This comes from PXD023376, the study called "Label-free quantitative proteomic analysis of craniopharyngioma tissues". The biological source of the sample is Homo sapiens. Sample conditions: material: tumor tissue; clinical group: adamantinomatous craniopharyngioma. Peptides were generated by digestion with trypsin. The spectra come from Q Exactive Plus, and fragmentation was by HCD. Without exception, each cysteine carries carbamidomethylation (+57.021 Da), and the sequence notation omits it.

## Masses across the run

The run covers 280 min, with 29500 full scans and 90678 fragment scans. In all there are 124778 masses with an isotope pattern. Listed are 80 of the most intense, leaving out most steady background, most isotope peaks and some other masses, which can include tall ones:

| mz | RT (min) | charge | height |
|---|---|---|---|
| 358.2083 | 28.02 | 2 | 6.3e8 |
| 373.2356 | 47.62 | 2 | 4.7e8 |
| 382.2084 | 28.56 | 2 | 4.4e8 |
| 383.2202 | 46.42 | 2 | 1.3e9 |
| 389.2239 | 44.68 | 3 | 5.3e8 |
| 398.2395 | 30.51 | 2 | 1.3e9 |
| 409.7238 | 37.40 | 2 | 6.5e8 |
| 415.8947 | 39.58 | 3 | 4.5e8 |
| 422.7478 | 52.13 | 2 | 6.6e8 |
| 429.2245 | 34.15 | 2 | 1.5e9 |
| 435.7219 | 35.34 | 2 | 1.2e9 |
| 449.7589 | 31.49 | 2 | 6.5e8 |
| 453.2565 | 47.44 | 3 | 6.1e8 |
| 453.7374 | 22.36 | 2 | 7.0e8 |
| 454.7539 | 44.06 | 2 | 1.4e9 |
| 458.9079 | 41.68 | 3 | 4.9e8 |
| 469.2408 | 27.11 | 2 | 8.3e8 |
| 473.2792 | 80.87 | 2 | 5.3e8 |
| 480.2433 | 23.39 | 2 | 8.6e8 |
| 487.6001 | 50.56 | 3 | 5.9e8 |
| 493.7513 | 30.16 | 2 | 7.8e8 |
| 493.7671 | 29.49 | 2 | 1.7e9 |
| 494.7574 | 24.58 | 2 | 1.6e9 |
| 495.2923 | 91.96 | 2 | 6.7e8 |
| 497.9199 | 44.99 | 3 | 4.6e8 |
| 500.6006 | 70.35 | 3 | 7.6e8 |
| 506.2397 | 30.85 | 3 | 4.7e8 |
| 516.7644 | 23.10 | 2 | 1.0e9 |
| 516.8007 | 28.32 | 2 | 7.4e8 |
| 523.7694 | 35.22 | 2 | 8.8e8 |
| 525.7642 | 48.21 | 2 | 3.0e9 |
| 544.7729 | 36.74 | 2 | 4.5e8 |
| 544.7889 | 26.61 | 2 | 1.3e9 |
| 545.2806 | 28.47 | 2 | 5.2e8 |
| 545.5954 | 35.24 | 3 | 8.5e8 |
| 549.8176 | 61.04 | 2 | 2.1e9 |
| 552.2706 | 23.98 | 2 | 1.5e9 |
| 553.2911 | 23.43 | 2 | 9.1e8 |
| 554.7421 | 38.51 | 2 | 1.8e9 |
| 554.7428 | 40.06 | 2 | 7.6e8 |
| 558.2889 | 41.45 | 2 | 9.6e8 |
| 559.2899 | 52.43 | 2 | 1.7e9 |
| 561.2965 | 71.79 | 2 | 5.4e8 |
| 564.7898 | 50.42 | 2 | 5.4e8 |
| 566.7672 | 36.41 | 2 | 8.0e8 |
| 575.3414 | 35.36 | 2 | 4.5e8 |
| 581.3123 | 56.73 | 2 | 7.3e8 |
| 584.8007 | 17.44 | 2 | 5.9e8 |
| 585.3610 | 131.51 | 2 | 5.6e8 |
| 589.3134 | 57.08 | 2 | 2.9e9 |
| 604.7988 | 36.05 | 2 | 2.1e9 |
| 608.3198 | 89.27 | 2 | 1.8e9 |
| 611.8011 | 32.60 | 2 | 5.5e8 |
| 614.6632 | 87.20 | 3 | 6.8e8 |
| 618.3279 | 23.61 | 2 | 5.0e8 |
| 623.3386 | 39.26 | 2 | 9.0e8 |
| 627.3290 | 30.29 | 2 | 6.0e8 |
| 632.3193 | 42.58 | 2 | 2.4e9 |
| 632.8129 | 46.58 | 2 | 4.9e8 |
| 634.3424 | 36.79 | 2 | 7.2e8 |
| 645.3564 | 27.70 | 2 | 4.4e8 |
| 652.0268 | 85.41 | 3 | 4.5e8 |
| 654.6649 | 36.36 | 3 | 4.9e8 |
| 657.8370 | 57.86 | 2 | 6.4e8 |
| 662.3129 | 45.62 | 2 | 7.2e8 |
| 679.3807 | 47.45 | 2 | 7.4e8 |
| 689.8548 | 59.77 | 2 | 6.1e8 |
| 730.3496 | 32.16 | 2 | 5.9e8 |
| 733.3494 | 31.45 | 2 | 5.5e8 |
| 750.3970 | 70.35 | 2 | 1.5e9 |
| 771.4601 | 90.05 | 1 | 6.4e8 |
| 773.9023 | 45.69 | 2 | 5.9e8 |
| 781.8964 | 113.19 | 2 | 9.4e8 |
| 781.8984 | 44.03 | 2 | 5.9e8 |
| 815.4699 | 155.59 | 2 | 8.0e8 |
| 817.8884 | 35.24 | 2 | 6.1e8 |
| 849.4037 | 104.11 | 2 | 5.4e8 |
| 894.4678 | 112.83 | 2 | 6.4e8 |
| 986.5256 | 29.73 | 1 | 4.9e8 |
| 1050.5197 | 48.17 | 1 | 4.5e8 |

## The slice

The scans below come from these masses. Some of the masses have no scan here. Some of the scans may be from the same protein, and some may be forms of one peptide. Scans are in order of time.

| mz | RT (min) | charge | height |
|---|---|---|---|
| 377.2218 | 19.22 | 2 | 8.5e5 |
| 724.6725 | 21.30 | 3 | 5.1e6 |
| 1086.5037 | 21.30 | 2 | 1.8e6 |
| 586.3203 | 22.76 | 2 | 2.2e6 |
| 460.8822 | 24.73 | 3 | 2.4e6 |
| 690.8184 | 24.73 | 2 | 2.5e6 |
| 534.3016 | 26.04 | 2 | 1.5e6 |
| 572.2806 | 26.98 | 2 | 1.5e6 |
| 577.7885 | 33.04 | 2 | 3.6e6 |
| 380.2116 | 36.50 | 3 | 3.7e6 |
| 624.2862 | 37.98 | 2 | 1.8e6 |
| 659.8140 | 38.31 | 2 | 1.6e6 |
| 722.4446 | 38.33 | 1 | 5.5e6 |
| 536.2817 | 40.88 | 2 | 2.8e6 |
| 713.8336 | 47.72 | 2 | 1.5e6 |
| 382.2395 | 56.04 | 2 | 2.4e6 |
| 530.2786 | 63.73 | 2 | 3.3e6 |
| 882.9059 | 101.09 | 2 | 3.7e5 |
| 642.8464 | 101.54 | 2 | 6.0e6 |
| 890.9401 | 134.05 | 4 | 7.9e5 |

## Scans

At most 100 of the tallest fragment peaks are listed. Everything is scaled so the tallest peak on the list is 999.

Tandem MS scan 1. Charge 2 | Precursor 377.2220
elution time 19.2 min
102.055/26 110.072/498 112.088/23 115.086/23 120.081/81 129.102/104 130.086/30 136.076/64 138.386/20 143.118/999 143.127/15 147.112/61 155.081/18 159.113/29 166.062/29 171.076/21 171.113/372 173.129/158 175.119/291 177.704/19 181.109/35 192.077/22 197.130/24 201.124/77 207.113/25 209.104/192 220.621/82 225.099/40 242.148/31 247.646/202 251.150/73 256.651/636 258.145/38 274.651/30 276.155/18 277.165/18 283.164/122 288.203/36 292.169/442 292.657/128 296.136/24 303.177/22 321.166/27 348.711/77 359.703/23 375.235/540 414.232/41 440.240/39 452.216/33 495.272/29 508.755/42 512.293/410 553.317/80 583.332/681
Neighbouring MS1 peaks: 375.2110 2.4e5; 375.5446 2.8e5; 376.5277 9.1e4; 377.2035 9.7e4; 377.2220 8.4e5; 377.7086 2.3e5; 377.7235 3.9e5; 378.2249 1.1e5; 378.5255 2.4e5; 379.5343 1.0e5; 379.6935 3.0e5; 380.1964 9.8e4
Putative peptide: GLAHSIR - 99%
Ion assignments:
y1: 175.12
y2: 288.20
y3: 375.24
y4: 512.29
y4++: 256.65
y5: 583.33
y5++: 292.17
y6++: 348.71
b2: 171.11
b3: 242.15
y4-NH3: 495.27
y4-H2O++: 247.65
y5-H2O++: 283.16
a2: 143.12
SI-CO internal: 173.13
AH-CO internal: 181.11
SI internal: 201.12
AH internal: 209.10
HS internal: 225.10
AHS internal: 296.14
imm. H: 110.07
imm. R-NH3: 112.09

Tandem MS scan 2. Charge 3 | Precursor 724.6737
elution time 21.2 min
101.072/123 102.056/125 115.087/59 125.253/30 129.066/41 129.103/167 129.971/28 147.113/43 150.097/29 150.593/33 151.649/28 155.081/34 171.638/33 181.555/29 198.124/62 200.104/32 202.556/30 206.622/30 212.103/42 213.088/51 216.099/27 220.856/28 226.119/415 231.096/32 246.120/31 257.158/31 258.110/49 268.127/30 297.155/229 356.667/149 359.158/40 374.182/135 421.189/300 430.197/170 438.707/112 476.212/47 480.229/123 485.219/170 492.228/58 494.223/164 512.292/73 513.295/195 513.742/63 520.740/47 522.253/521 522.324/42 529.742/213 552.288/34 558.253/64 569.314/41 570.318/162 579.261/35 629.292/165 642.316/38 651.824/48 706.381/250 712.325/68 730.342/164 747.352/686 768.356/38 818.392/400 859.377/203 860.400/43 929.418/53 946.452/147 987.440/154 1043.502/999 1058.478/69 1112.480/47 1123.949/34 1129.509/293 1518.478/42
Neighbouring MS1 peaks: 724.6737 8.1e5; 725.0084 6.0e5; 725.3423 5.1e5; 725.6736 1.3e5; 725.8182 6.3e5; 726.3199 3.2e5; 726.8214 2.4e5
Putative peptide: KGEGDAATEQAAPQAPASSEEK - 99%
Ion assignments:
y1: 147.11
y4: 492.23
y5: 579.26
y7: 747.35
y7++: 374.18
y8: 818.39
y9: 946.45
y10: 1043.50
y10++: 522.25
y19++: 929.42
b6: 558.25
b7: 629.29
b8: 730.34
b9: 859.38
b9++: 430.20
b10: 987.44
b10++: 494.22
b11: 1058.48
b11++: 529.74
b12: 1129.51
y1-H2O: 129.10
y10-NH3++: 513.74
b3-H2O: 297.16
b8-H2O: 712.33
b8-H2O++: 356.67
b9-H2O++: 421.19
b10-H2O++: 485.22
b11-H2O++: 520.74
b12-NH3: 1112.48
PQ-CO internal: 198.12
QA internal: 200.10
TE-H2O internal: 213.09
PQ internal: 226.12
TE internal: 231.10
EQ internal: 258.11
TEQ internal: 359.16
imm. Q: 101.07
imm. E: 102.06

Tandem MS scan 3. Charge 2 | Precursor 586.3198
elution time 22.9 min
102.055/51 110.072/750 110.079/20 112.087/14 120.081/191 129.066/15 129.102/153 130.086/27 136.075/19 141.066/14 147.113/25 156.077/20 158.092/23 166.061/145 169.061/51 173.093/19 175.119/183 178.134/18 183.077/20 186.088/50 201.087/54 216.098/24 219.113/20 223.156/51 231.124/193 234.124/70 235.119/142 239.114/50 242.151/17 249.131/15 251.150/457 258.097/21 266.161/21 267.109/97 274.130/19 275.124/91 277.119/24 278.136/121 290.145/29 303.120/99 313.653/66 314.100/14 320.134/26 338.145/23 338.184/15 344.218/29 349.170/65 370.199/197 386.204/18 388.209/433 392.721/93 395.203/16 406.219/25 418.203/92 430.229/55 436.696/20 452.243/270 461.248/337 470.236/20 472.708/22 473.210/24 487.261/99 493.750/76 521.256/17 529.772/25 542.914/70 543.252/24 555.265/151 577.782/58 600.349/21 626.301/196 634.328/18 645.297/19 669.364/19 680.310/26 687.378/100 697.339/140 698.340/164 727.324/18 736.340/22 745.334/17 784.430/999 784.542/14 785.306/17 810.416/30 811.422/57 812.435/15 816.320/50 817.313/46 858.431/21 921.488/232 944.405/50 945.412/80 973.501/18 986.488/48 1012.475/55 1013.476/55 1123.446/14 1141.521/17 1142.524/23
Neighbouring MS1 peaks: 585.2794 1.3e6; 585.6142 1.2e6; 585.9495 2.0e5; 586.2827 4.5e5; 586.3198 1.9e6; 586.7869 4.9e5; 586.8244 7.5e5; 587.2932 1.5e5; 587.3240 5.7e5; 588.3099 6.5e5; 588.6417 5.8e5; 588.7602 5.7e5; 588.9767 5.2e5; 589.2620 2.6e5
Putative peptide: IHHPSLPASGR - 99%
Ion assignments:
y1: 175.12
y5: 487.26
y6: 600.35
y7: 687.38
y8: 784.43
y8++: 392.72
y9: 921.49
y9++: 461.25
y10++: 529.77
b2: 251.15
b3: 388.21
y1-NH3: 158.09
y5-NH3: 470.24
y7-H2O: 669.36
y9-H2O++: 452.24
b3-H2O: 370.20
a2: 223.16
ASG internal: 216.10
HP internal: 235.12
HH internal: 275.12
imm. H: 110.07
imm. R-NH3: 112.09
Probably co-isolated: KHEAFESDLAAHQDR (3+), giving b2 266.16, y2 290.15, b3 395.20, y3 418.20, y4 555.27, y5 626.30, y6 697.34, y7 810.42, b8 944.41, y9 1012.48, y10 1141.52

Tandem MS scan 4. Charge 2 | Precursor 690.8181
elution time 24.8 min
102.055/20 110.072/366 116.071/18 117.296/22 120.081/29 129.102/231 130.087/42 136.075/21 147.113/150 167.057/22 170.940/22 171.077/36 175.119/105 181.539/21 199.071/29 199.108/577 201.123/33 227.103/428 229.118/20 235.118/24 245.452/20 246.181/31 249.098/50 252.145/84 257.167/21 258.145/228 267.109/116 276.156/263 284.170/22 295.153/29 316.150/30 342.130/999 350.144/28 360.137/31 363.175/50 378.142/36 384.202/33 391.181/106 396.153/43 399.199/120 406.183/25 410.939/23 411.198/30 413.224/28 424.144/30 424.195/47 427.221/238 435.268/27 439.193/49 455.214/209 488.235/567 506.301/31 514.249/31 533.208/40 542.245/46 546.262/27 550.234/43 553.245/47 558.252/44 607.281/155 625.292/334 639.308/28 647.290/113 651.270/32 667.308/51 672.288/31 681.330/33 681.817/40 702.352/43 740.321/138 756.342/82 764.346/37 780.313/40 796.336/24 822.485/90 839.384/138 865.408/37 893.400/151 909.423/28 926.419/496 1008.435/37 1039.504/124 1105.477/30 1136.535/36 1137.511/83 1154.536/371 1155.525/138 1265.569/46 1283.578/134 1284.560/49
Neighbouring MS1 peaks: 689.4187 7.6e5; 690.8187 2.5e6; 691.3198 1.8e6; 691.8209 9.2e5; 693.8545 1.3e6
Putative peptide: PEDISVDHPDEK - 99%
Ion assignments:
y1: 147.11
y2: 276.16
y3: 391.18
y4: 488.24
y5: 625.29
y6: 740.32
y7: 839.38
y8: 926.42
y9: 1039.50
y10: 1154.54
y11: 1283.58
b2: 227.10
b3: 342.13
b4: 455.21
b5: 542.25
b7: 756.34
b8: 893.40
b10: 1105.48
b10++: 553.25
y1-H2O: 129.10
y1-NH3: 130.09
y2-H2O: 258.15
y5-H2O: 607.28
y10-NH3: 1137.51
y11-H2O: 1265.57
a2: 199.11
a4: 427.22
a5: 514.25
a8: 865.41
parent-H2O++: 681.82
IS internal: 201.12
DI internal: 229.12
HP internal: 235.12
DIS internal: 316.15
DHP internal: 350.14
SVDH internal: 439.19
imm. E: 102.06
imm. H: 110.07

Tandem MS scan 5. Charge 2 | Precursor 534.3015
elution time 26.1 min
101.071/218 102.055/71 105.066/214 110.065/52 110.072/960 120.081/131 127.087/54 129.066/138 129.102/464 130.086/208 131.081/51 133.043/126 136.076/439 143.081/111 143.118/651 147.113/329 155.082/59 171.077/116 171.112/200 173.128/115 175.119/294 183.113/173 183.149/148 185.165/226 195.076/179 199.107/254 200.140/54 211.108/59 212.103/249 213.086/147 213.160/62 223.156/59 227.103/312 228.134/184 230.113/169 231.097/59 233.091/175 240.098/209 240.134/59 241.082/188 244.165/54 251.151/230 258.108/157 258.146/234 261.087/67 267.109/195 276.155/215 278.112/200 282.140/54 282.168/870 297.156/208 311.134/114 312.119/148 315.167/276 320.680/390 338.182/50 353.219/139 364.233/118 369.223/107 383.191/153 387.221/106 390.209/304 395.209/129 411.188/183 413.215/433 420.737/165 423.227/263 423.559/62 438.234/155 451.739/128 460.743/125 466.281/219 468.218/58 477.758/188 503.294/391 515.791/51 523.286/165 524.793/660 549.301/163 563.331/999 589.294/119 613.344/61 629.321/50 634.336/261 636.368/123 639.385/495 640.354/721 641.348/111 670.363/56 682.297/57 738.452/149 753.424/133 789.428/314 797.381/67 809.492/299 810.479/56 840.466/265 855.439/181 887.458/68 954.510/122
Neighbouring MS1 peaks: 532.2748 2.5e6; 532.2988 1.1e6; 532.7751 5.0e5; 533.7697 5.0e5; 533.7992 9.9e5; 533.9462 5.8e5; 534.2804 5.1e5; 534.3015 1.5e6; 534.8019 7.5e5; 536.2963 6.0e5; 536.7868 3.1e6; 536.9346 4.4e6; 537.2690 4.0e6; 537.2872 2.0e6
Putative peptide: LNSIHISQR - 99%
Ion assignments:
y1: 175.12
y3: 390.21
y4: 503.29
y5: 640.35
y5++: 320.68
y7: 840.47
y7++: 420.74
y8: 954.51
y8++: 477.76
b2: 228.13
b3: 315.17
b2-NH3: 211.11
b3-H2O: 297.16
b8-H2O++: 438.23
a2: 200.14
SIH internal: 338.18
IHI internal: 364.23
imm. Q: 101.07
imm. H: 110.07

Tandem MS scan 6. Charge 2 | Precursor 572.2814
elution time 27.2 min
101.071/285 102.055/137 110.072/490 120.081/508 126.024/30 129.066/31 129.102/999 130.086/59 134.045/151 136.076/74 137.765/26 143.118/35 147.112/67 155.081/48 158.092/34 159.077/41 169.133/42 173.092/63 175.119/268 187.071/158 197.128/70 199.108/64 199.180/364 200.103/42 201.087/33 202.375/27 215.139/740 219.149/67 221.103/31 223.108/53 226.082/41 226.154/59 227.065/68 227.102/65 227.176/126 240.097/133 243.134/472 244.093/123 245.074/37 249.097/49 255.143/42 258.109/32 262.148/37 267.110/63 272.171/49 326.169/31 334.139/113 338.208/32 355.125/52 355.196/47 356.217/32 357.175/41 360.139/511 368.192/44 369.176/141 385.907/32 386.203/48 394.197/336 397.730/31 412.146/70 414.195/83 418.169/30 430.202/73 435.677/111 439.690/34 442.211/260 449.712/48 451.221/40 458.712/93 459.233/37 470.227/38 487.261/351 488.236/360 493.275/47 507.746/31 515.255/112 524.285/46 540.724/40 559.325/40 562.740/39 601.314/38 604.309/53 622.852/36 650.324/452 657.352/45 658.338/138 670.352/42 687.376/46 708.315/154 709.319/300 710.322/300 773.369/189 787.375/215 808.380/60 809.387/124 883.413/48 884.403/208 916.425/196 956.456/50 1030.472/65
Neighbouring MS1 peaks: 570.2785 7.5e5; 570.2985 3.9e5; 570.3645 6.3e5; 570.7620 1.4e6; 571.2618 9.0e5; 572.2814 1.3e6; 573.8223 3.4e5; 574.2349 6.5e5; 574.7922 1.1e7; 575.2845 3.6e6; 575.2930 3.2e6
Putative peptide: IEQDGIKPED - 99%
Ion assignments:
y1: 134.05
y3: 360.14
y4: 488.24
y5: 601.31
y6: 658.34
y7: 773.37
y8++: 451.22
y9: 1030.47
b2: 243.13
y2-H2O: 245.07
y4-H2O: 470.23
y8-H2O: 883.41
y8-NH3: 884.40
y8-H2O++: 442.21
a2: 215.14
KPE internal: 355.20
QDGI internal: 414.20
imm. Q: 101.07
imm. E: 102.06

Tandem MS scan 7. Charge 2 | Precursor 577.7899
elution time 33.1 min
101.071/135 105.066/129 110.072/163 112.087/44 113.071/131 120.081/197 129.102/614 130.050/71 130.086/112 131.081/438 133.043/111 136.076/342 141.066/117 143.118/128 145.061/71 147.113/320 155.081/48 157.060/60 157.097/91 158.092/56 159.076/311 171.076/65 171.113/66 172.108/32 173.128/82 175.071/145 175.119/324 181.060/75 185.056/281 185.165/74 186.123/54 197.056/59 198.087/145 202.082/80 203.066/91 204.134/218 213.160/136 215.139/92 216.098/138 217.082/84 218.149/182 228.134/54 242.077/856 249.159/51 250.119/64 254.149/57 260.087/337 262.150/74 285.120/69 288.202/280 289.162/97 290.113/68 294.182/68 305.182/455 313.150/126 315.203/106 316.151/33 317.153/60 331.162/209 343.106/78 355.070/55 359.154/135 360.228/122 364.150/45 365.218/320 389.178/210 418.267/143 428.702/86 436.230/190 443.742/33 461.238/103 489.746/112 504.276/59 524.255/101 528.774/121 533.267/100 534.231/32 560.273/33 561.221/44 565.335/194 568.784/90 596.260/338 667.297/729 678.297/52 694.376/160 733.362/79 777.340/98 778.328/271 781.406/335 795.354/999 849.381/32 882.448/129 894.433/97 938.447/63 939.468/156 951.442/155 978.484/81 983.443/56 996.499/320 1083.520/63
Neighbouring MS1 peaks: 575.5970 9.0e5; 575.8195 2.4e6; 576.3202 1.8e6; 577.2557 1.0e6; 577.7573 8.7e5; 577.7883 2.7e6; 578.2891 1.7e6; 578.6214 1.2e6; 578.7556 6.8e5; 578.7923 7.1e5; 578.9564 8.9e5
Putative peptide: ASGGTSEFITGK - 99%
Ion assignments:
y1: 147.11
y2: 204.13
y3: 305.18
y4: 418.27
y5: 565.34
y6: 694.38
y7: 781.41
y8: 882.45
y10: 996.50
b2: 159.08
b3: 216.10
b10: 951.44
y1-H2O: 129.10
y1-NH3: 130.09
y2-H2O: 186.12
y9-H2O++: 461.24
y10-H2O: 978.48
y10-H2O++: 489.75
y11-H2O++: 533.27
b2-H2O: 141.07
b3-H2O: 198.09
a2: 131.08
parent-H2O++: 568.78
SGG internal: 202.08
SEF internal: 364.15
imm. F: 120.08

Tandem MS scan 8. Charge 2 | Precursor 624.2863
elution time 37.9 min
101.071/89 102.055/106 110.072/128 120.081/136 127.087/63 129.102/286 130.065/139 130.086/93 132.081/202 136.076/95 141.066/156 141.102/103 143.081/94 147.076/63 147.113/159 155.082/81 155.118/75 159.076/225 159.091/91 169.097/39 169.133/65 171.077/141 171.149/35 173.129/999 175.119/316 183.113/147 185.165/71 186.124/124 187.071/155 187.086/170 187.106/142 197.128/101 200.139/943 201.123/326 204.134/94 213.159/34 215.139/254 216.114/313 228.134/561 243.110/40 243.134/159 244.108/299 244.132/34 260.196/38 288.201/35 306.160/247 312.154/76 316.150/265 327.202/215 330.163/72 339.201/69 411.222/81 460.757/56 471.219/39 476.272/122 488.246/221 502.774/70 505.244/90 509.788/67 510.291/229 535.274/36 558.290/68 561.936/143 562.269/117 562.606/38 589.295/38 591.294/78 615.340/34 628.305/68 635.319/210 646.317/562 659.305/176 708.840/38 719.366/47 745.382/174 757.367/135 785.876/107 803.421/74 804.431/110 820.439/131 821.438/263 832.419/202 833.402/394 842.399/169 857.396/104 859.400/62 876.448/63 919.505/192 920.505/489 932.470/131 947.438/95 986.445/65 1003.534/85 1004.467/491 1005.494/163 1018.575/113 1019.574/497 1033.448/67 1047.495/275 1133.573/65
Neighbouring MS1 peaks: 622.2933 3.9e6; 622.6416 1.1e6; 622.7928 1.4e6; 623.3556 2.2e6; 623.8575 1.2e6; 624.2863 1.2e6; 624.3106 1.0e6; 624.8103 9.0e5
Putative peptide: GWGDSVGTPSER - 99%
Ion assignments:
y1: 175.12
y4: 488.25
y5: 589.30
y6: 646.32
y7: 745.38
y8: 832.42
y9: 947.44
y10: 1004.47
b2: 244.11
y4-NH3: 471.22
y6-H2O: 628.31
y10-H2O: 986.45
a2: 216.11
imm. E: 102.06
imm. W: 159.09
Probably co-isolated: SLDVNQDSELK (2+), giving y1 147.11, b2 201.12, y2 260.20, b3 316.15, y4 476.27, y7 833.40, y8 932.47, y9 1047.50

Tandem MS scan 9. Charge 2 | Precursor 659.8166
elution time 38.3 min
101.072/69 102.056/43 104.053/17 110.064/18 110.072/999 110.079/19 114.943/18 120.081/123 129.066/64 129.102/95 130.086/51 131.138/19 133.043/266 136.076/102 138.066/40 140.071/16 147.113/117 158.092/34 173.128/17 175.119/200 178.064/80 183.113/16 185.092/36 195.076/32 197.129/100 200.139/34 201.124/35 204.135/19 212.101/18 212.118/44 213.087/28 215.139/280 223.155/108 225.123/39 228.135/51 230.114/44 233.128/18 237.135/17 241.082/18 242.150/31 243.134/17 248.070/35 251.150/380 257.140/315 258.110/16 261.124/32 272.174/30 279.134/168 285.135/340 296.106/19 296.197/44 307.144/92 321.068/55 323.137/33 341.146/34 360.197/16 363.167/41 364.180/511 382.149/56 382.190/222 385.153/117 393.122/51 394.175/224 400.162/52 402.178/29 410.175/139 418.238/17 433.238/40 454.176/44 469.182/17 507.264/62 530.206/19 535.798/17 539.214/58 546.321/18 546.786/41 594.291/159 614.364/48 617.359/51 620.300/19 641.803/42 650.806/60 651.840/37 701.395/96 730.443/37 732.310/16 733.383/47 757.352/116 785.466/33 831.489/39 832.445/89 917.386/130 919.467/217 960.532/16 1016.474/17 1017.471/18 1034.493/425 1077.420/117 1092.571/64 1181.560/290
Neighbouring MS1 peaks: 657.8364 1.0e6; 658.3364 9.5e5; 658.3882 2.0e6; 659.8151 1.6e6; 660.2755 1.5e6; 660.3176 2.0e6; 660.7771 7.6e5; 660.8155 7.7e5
Putative peptide: HFN[Deamidated]SMSGPATLR - 99%
Ion assignments:
y1: 175.12
y6: 614.36
y7: 701.40
y9: 919.47
y10: 1034.49
y11: 1181.56
b2: 285.14
b3: 400.16
y1-NH3: 158.09
y10-H2O: 1016.47
y10-NH3: 1017.47
b3-H2O: 382.15
b4-H2O: 469.18
a2: 257.14
parent-H2O++: 650.81
imm. M: 104.05
imm. H: 110.07
imm. F: 120.08

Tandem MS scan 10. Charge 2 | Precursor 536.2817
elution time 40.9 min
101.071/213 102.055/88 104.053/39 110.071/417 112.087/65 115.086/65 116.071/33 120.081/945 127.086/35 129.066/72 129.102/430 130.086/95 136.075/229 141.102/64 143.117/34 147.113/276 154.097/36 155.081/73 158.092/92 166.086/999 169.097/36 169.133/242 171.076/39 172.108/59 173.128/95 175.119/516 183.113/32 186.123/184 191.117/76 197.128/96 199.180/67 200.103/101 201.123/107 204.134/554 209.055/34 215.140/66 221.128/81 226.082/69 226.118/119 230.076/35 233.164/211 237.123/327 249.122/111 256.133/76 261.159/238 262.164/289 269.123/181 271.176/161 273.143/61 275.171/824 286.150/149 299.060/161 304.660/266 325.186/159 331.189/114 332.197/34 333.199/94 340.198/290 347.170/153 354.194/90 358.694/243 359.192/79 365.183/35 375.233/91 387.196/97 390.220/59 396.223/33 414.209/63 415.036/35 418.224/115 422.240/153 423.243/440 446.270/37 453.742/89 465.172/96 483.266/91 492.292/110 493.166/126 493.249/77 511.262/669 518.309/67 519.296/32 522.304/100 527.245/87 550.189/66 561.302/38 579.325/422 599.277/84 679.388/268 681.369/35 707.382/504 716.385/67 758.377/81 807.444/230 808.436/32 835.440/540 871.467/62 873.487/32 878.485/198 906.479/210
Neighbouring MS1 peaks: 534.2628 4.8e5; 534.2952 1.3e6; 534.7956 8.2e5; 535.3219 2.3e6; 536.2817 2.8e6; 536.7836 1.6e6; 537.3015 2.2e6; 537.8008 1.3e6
Putative peptide: ERPQPVQAF - 98%
Ion assignments:
y1: 166.09
y2: 237.12
y3: 365.18
y5: 561.30
b2: 286.15
b4: 511.26
b4++: 256.13
b5++: 304.66
b6: 707.38
b6++: 354.19
b7: 835.44
b7++: 418.22
b8: 906.48
b8++: 453.74
y3-H2O: 347.17
b2-NH3: 269.12
b4-H2O: 493.25
a1: 102.06
a4: 483.27
a6: 679.39
a7: 807.44
a8: 878.49
QPV internal: 325.19
PVQA internal: 396.22
PQPV internal: 422.24
imm. Q: 101.07
imm. R-NH3: 112.09
imm. F: 120.08

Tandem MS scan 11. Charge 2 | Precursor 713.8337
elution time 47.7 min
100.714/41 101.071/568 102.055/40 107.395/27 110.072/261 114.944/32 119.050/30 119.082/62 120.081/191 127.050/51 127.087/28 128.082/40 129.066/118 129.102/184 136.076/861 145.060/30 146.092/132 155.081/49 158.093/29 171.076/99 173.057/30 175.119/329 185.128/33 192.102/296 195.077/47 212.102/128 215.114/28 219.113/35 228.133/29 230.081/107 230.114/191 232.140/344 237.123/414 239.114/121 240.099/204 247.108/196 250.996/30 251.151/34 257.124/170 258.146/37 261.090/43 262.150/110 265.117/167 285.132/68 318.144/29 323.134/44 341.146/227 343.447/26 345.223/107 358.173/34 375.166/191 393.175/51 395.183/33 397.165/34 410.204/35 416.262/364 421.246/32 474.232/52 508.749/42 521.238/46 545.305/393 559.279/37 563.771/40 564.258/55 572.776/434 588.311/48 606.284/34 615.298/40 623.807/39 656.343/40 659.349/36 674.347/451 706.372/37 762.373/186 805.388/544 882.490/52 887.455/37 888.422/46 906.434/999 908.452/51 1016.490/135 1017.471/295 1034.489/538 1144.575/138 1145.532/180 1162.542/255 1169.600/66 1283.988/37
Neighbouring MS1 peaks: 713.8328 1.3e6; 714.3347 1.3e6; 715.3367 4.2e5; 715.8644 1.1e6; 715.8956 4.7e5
Putative peptide: YTQQTMEEALGR - 99%
Ion assignments:
y1: 175.12
y2: 232.14
y3: 345.22
y4: 416.26
y5: 545.31
y6: 674.35
y7: 805.39
y8: 906.43
y9: 1034.49
y10: 1162.54
b2: 265.12
b3: 393.18
b4: 521.24
y1-NH3: 158.09
y2-NH3: 215.11
y6-H2O: 656.34
y8-H2O: 888.42
y9-H2O: 1016.49
y9-NH3: 1017.47
y9-H2O++: 508.75
y10-NH3: 1145.53
y10-H2O++: 572.78
b2-H2O: 247.11
b3-H2O: 375.17
a2: 237.12
AL internal: 185.13
TQ-H2O internal: 212.10
TQ internal: 230.11
QQ internal: 257.12
ME internal: 261.09
TQQ internal: 358.17
imm. Q: 101.07
imm. E: 102.06
imm. Y: 136.08

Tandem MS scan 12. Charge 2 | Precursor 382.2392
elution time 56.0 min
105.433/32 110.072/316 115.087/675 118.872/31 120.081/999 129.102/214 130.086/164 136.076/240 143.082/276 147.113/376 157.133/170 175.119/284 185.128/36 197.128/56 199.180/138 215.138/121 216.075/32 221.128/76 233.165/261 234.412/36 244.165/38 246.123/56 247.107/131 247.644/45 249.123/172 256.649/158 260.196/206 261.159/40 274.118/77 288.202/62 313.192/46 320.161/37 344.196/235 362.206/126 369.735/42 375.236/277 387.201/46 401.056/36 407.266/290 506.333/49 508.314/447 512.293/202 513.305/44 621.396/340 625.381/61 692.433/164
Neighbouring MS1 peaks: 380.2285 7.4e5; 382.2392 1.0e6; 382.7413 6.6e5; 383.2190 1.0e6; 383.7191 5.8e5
Putative peptide: AAITFLK - 99%
Ion assignments:
y1: 147.11
y2: 260.20
y3: 407.27
y4: 508.31
y5: 621.40
y6: 692.43
b2: 143.08
y1-H2O: 129.10
y1-NH3: 130.09
a2: 115.09
AI-CO internal: 157.13
AI internal: 185.13
IT-H2O internal: 197.13
IT internal: 215.14
TF-CO internal: 221.13
FL-CO internal: 233.17
TF internal: 249.12
FL internal: 261.16
ITF-H2O internal: 344.20
ITF internal: 362.21
imm. F: 120.08

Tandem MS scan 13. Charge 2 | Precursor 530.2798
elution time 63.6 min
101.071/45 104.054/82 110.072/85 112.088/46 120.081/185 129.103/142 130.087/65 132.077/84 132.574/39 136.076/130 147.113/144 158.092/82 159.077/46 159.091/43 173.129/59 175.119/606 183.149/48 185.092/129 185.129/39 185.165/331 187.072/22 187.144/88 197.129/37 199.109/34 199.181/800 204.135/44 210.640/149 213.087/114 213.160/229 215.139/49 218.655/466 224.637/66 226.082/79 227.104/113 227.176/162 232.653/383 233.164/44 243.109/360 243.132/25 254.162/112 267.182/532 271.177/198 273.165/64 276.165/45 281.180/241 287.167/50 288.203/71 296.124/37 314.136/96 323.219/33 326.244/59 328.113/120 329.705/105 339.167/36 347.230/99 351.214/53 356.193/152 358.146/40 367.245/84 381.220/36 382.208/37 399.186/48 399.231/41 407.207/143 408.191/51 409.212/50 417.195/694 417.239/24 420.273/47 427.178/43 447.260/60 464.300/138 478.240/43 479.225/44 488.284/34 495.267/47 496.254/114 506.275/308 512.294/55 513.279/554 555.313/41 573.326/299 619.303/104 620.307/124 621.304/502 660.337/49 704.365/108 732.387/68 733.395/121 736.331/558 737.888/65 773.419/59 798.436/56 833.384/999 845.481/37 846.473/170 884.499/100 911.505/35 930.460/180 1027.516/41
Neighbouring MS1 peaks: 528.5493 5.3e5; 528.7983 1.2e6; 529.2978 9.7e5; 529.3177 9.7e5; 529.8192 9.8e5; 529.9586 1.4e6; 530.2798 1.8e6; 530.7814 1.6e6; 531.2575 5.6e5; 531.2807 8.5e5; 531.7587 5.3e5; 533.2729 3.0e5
Putative peptide: LIPDDVMTR - 99%
Ion assignments:
y1: 175.12
y2: 276.17
y3: 407.21
y4: 506.28
y5: 621.30
y6: 736.33
y7: 833.38
y7++: 417.20
b2: 227.18
y1-NH3: 158.09
y7-H2O++: 408.19
a2: 199.18
PDD internal: 328.11
imm. M: 104.05
imm. R-NH3: 112.09
Probably co-isolated: VIILGDSGVGK (2+), giving y1 147.11, y2 204.14, b2 213.16, b3 326.24, y5 447.26, y7 619.30, y8 732.39

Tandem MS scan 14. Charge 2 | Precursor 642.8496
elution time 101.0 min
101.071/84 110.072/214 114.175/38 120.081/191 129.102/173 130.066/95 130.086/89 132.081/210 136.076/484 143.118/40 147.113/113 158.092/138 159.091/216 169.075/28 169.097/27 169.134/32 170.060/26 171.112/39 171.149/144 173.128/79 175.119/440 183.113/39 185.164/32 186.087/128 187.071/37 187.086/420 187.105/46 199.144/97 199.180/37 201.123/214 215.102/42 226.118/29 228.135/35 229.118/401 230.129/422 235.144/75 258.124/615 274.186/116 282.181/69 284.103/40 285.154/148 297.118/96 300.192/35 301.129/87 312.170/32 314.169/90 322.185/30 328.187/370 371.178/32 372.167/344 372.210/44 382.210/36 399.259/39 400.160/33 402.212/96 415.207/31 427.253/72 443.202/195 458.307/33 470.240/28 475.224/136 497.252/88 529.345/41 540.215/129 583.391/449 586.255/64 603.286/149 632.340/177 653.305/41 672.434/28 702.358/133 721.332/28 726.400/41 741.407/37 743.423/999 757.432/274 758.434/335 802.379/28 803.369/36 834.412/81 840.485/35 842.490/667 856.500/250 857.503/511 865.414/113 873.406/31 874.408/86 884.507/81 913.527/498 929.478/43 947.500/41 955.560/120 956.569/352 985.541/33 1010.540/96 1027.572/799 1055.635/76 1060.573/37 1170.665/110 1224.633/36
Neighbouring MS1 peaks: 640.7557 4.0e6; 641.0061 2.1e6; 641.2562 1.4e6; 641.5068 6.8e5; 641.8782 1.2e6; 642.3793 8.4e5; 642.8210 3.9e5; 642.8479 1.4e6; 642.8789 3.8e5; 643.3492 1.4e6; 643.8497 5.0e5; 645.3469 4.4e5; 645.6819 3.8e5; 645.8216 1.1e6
Putative peptide: AWNAVCPLVVR - 99%
Ion assignments:
y1: 175.12
y2: 274.19
y5: 583.39
y6: 743.42
y6++: 372.21
y7: 842.49
y8: 913.53
y9: 1027.57
b2: 258.12
b3: 372.17
b4: 443.20
y1-NH3: 158.09
y6-NH3: 726.40
y9-NH3: 1010.54
a2: 230.13
a4: 415.21
AV-CO internal: 143.12
AV internal: 171.11
VV-CO internal: 171.15
NA internal: 186.09
VV internal: 199.14
NAV internal: 285.15
WN internal: 301.13
VCPL internal: 470.24
imm. W: 159.09

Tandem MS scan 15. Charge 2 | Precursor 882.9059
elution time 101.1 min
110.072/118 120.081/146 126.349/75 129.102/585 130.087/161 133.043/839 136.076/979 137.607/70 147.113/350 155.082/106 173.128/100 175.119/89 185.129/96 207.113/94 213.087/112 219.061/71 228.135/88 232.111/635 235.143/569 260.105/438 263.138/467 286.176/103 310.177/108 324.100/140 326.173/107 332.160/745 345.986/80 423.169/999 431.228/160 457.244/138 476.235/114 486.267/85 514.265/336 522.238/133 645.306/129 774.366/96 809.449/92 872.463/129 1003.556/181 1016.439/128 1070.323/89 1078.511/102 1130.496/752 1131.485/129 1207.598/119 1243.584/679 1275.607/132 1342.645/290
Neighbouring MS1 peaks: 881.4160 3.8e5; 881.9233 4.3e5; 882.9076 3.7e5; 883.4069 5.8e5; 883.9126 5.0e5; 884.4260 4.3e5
Putative peptide: VYCVINNQEMGFYK - 99%
Ion assignments:
y1: 147.11
y2: 310.18
y3: 457.24
y4: 514.27
y5: 645.31
y9: 1130.50
y10: 1243.58
y11: 1342.65
b2: 263.14
b3: 423.17
b4: 522.24
y1-H2O: 129.10
y1-NH3: 130.09
a2: 235.14
IN internal: 228.14
CV-CO internal: 232.11
CV internal: 260.11
YC internal: 324.10
imm. F: 120.08
imm. C(cam): 133.04
imm. Y: 136.08

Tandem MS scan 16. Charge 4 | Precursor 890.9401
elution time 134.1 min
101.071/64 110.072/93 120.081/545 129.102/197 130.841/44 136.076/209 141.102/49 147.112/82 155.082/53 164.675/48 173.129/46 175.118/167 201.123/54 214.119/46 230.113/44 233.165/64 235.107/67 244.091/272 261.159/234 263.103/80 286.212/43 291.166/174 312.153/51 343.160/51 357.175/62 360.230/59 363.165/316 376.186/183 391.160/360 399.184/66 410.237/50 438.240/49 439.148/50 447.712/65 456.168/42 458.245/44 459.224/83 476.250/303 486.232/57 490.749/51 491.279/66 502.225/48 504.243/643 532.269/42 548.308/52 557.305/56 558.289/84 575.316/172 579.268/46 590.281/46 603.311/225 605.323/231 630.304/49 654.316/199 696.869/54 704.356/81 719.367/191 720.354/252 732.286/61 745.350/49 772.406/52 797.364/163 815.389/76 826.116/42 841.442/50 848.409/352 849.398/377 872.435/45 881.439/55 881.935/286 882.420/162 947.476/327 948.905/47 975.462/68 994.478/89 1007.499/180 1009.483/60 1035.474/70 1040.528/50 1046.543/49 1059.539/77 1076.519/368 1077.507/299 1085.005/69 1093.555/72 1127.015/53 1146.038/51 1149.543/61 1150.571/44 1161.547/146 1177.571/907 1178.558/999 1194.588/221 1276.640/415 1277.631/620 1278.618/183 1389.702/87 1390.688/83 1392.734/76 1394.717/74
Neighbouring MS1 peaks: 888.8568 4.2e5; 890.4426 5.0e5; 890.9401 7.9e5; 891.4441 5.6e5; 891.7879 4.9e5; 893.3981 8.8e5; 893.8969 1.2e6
Putative peptide: RPHDYQPLPGMSEN[Deamidated]PSVYVPGVVSTVVPDSAHK - 55%
Ion assignments:
y1: 147.11
y6: 654.32
y10: 1040.53
y14: 1392.73
y14++: 696.87
y25++: 1277.63
b6: 797.36
b6++: 399.18
b7++: 447.71
b8: 1007.50
b18++: 1035.47
b19++: 1085.01
y1-H2O: 129.10
imm. Q: 101.07
imm. H: 110.07
imm. Y: 136.08

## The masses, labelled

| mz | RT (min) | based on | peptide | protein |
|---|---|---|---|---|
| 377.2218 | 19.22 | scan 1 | GLAHSIR | GSTM2 |
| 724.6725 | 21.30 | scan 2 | KGEGDAATEQAAPQAPASSEEK | GAP43 |
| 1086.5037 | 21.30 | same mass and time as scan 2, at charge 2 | KGEGDAATEQAAPQAPASSEEK | GAP43 |
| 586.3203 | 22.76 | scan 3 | IHHPSLPASGR | TAPBP |
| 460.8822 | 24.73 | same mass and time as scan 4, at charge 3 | PEDISVDHPDEK | SPTBN1 |
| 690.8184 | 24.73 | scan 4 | PEDISVDHPDEK | SPTBN1 |
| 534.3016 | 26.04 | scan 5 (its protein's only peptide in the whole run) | LNSIHISQR | ASCC1 (rests on one peptide) |
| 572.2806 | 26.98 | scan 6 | IEQDGIKPED | GAP43 |
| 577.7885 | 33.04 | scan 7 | ASGGTSEFITGK | VWA5A |
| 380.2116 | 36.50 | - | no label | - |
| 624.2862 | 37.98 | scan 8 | GWGDSVGTPSER | ABHD12 |
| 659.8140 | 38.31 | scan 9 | HFN[Deamidated]SMSGPATLR | ACOT9 |
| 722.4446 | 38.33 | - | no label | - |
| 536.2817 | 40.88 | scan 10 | ERPQPVQAF | C1orf198 |
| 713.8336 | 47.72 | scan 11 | YTQQTMEEALGR | VWA5A |
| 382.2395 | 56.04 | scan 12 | AAITFLK | VWA5A |
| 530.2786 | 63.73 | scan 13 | LIPDDVMTR | AK3 |
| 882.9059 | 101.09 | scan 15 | VYCVINNQEMGFYK | SPTBN1 |
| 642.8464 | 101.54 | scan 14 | AWNAVCPLVVR | CYRIA |
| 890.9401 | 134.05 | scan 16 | RPHDYQPLPGMSEN[Deamidated]PSVYVPGVVSTVVPDSAHK (uncertain) | U2AF2, if the peptide is right |

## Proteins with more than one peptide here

- Scans 2 and 6: 2 peptides of Neuromodulin (GAP43, P17677). These scans cover residues 20-29 and 113-134 of its 238 residues.
- Scans 4 and 15: 2 peptides of Spectrin beta chain, non-erythrocytic 1 (SPTBN1, Q01082). These scans cover residues 253-264 and 2225-2238 of its 2364 residues.
- Scans 7, 11 and 12: 3 peptides of von Willebrand factor A domain-containing protein 5A (VWA5A, O00534). These scans cover residues 345-356, 436-447 and 770-776 of its 786 residues.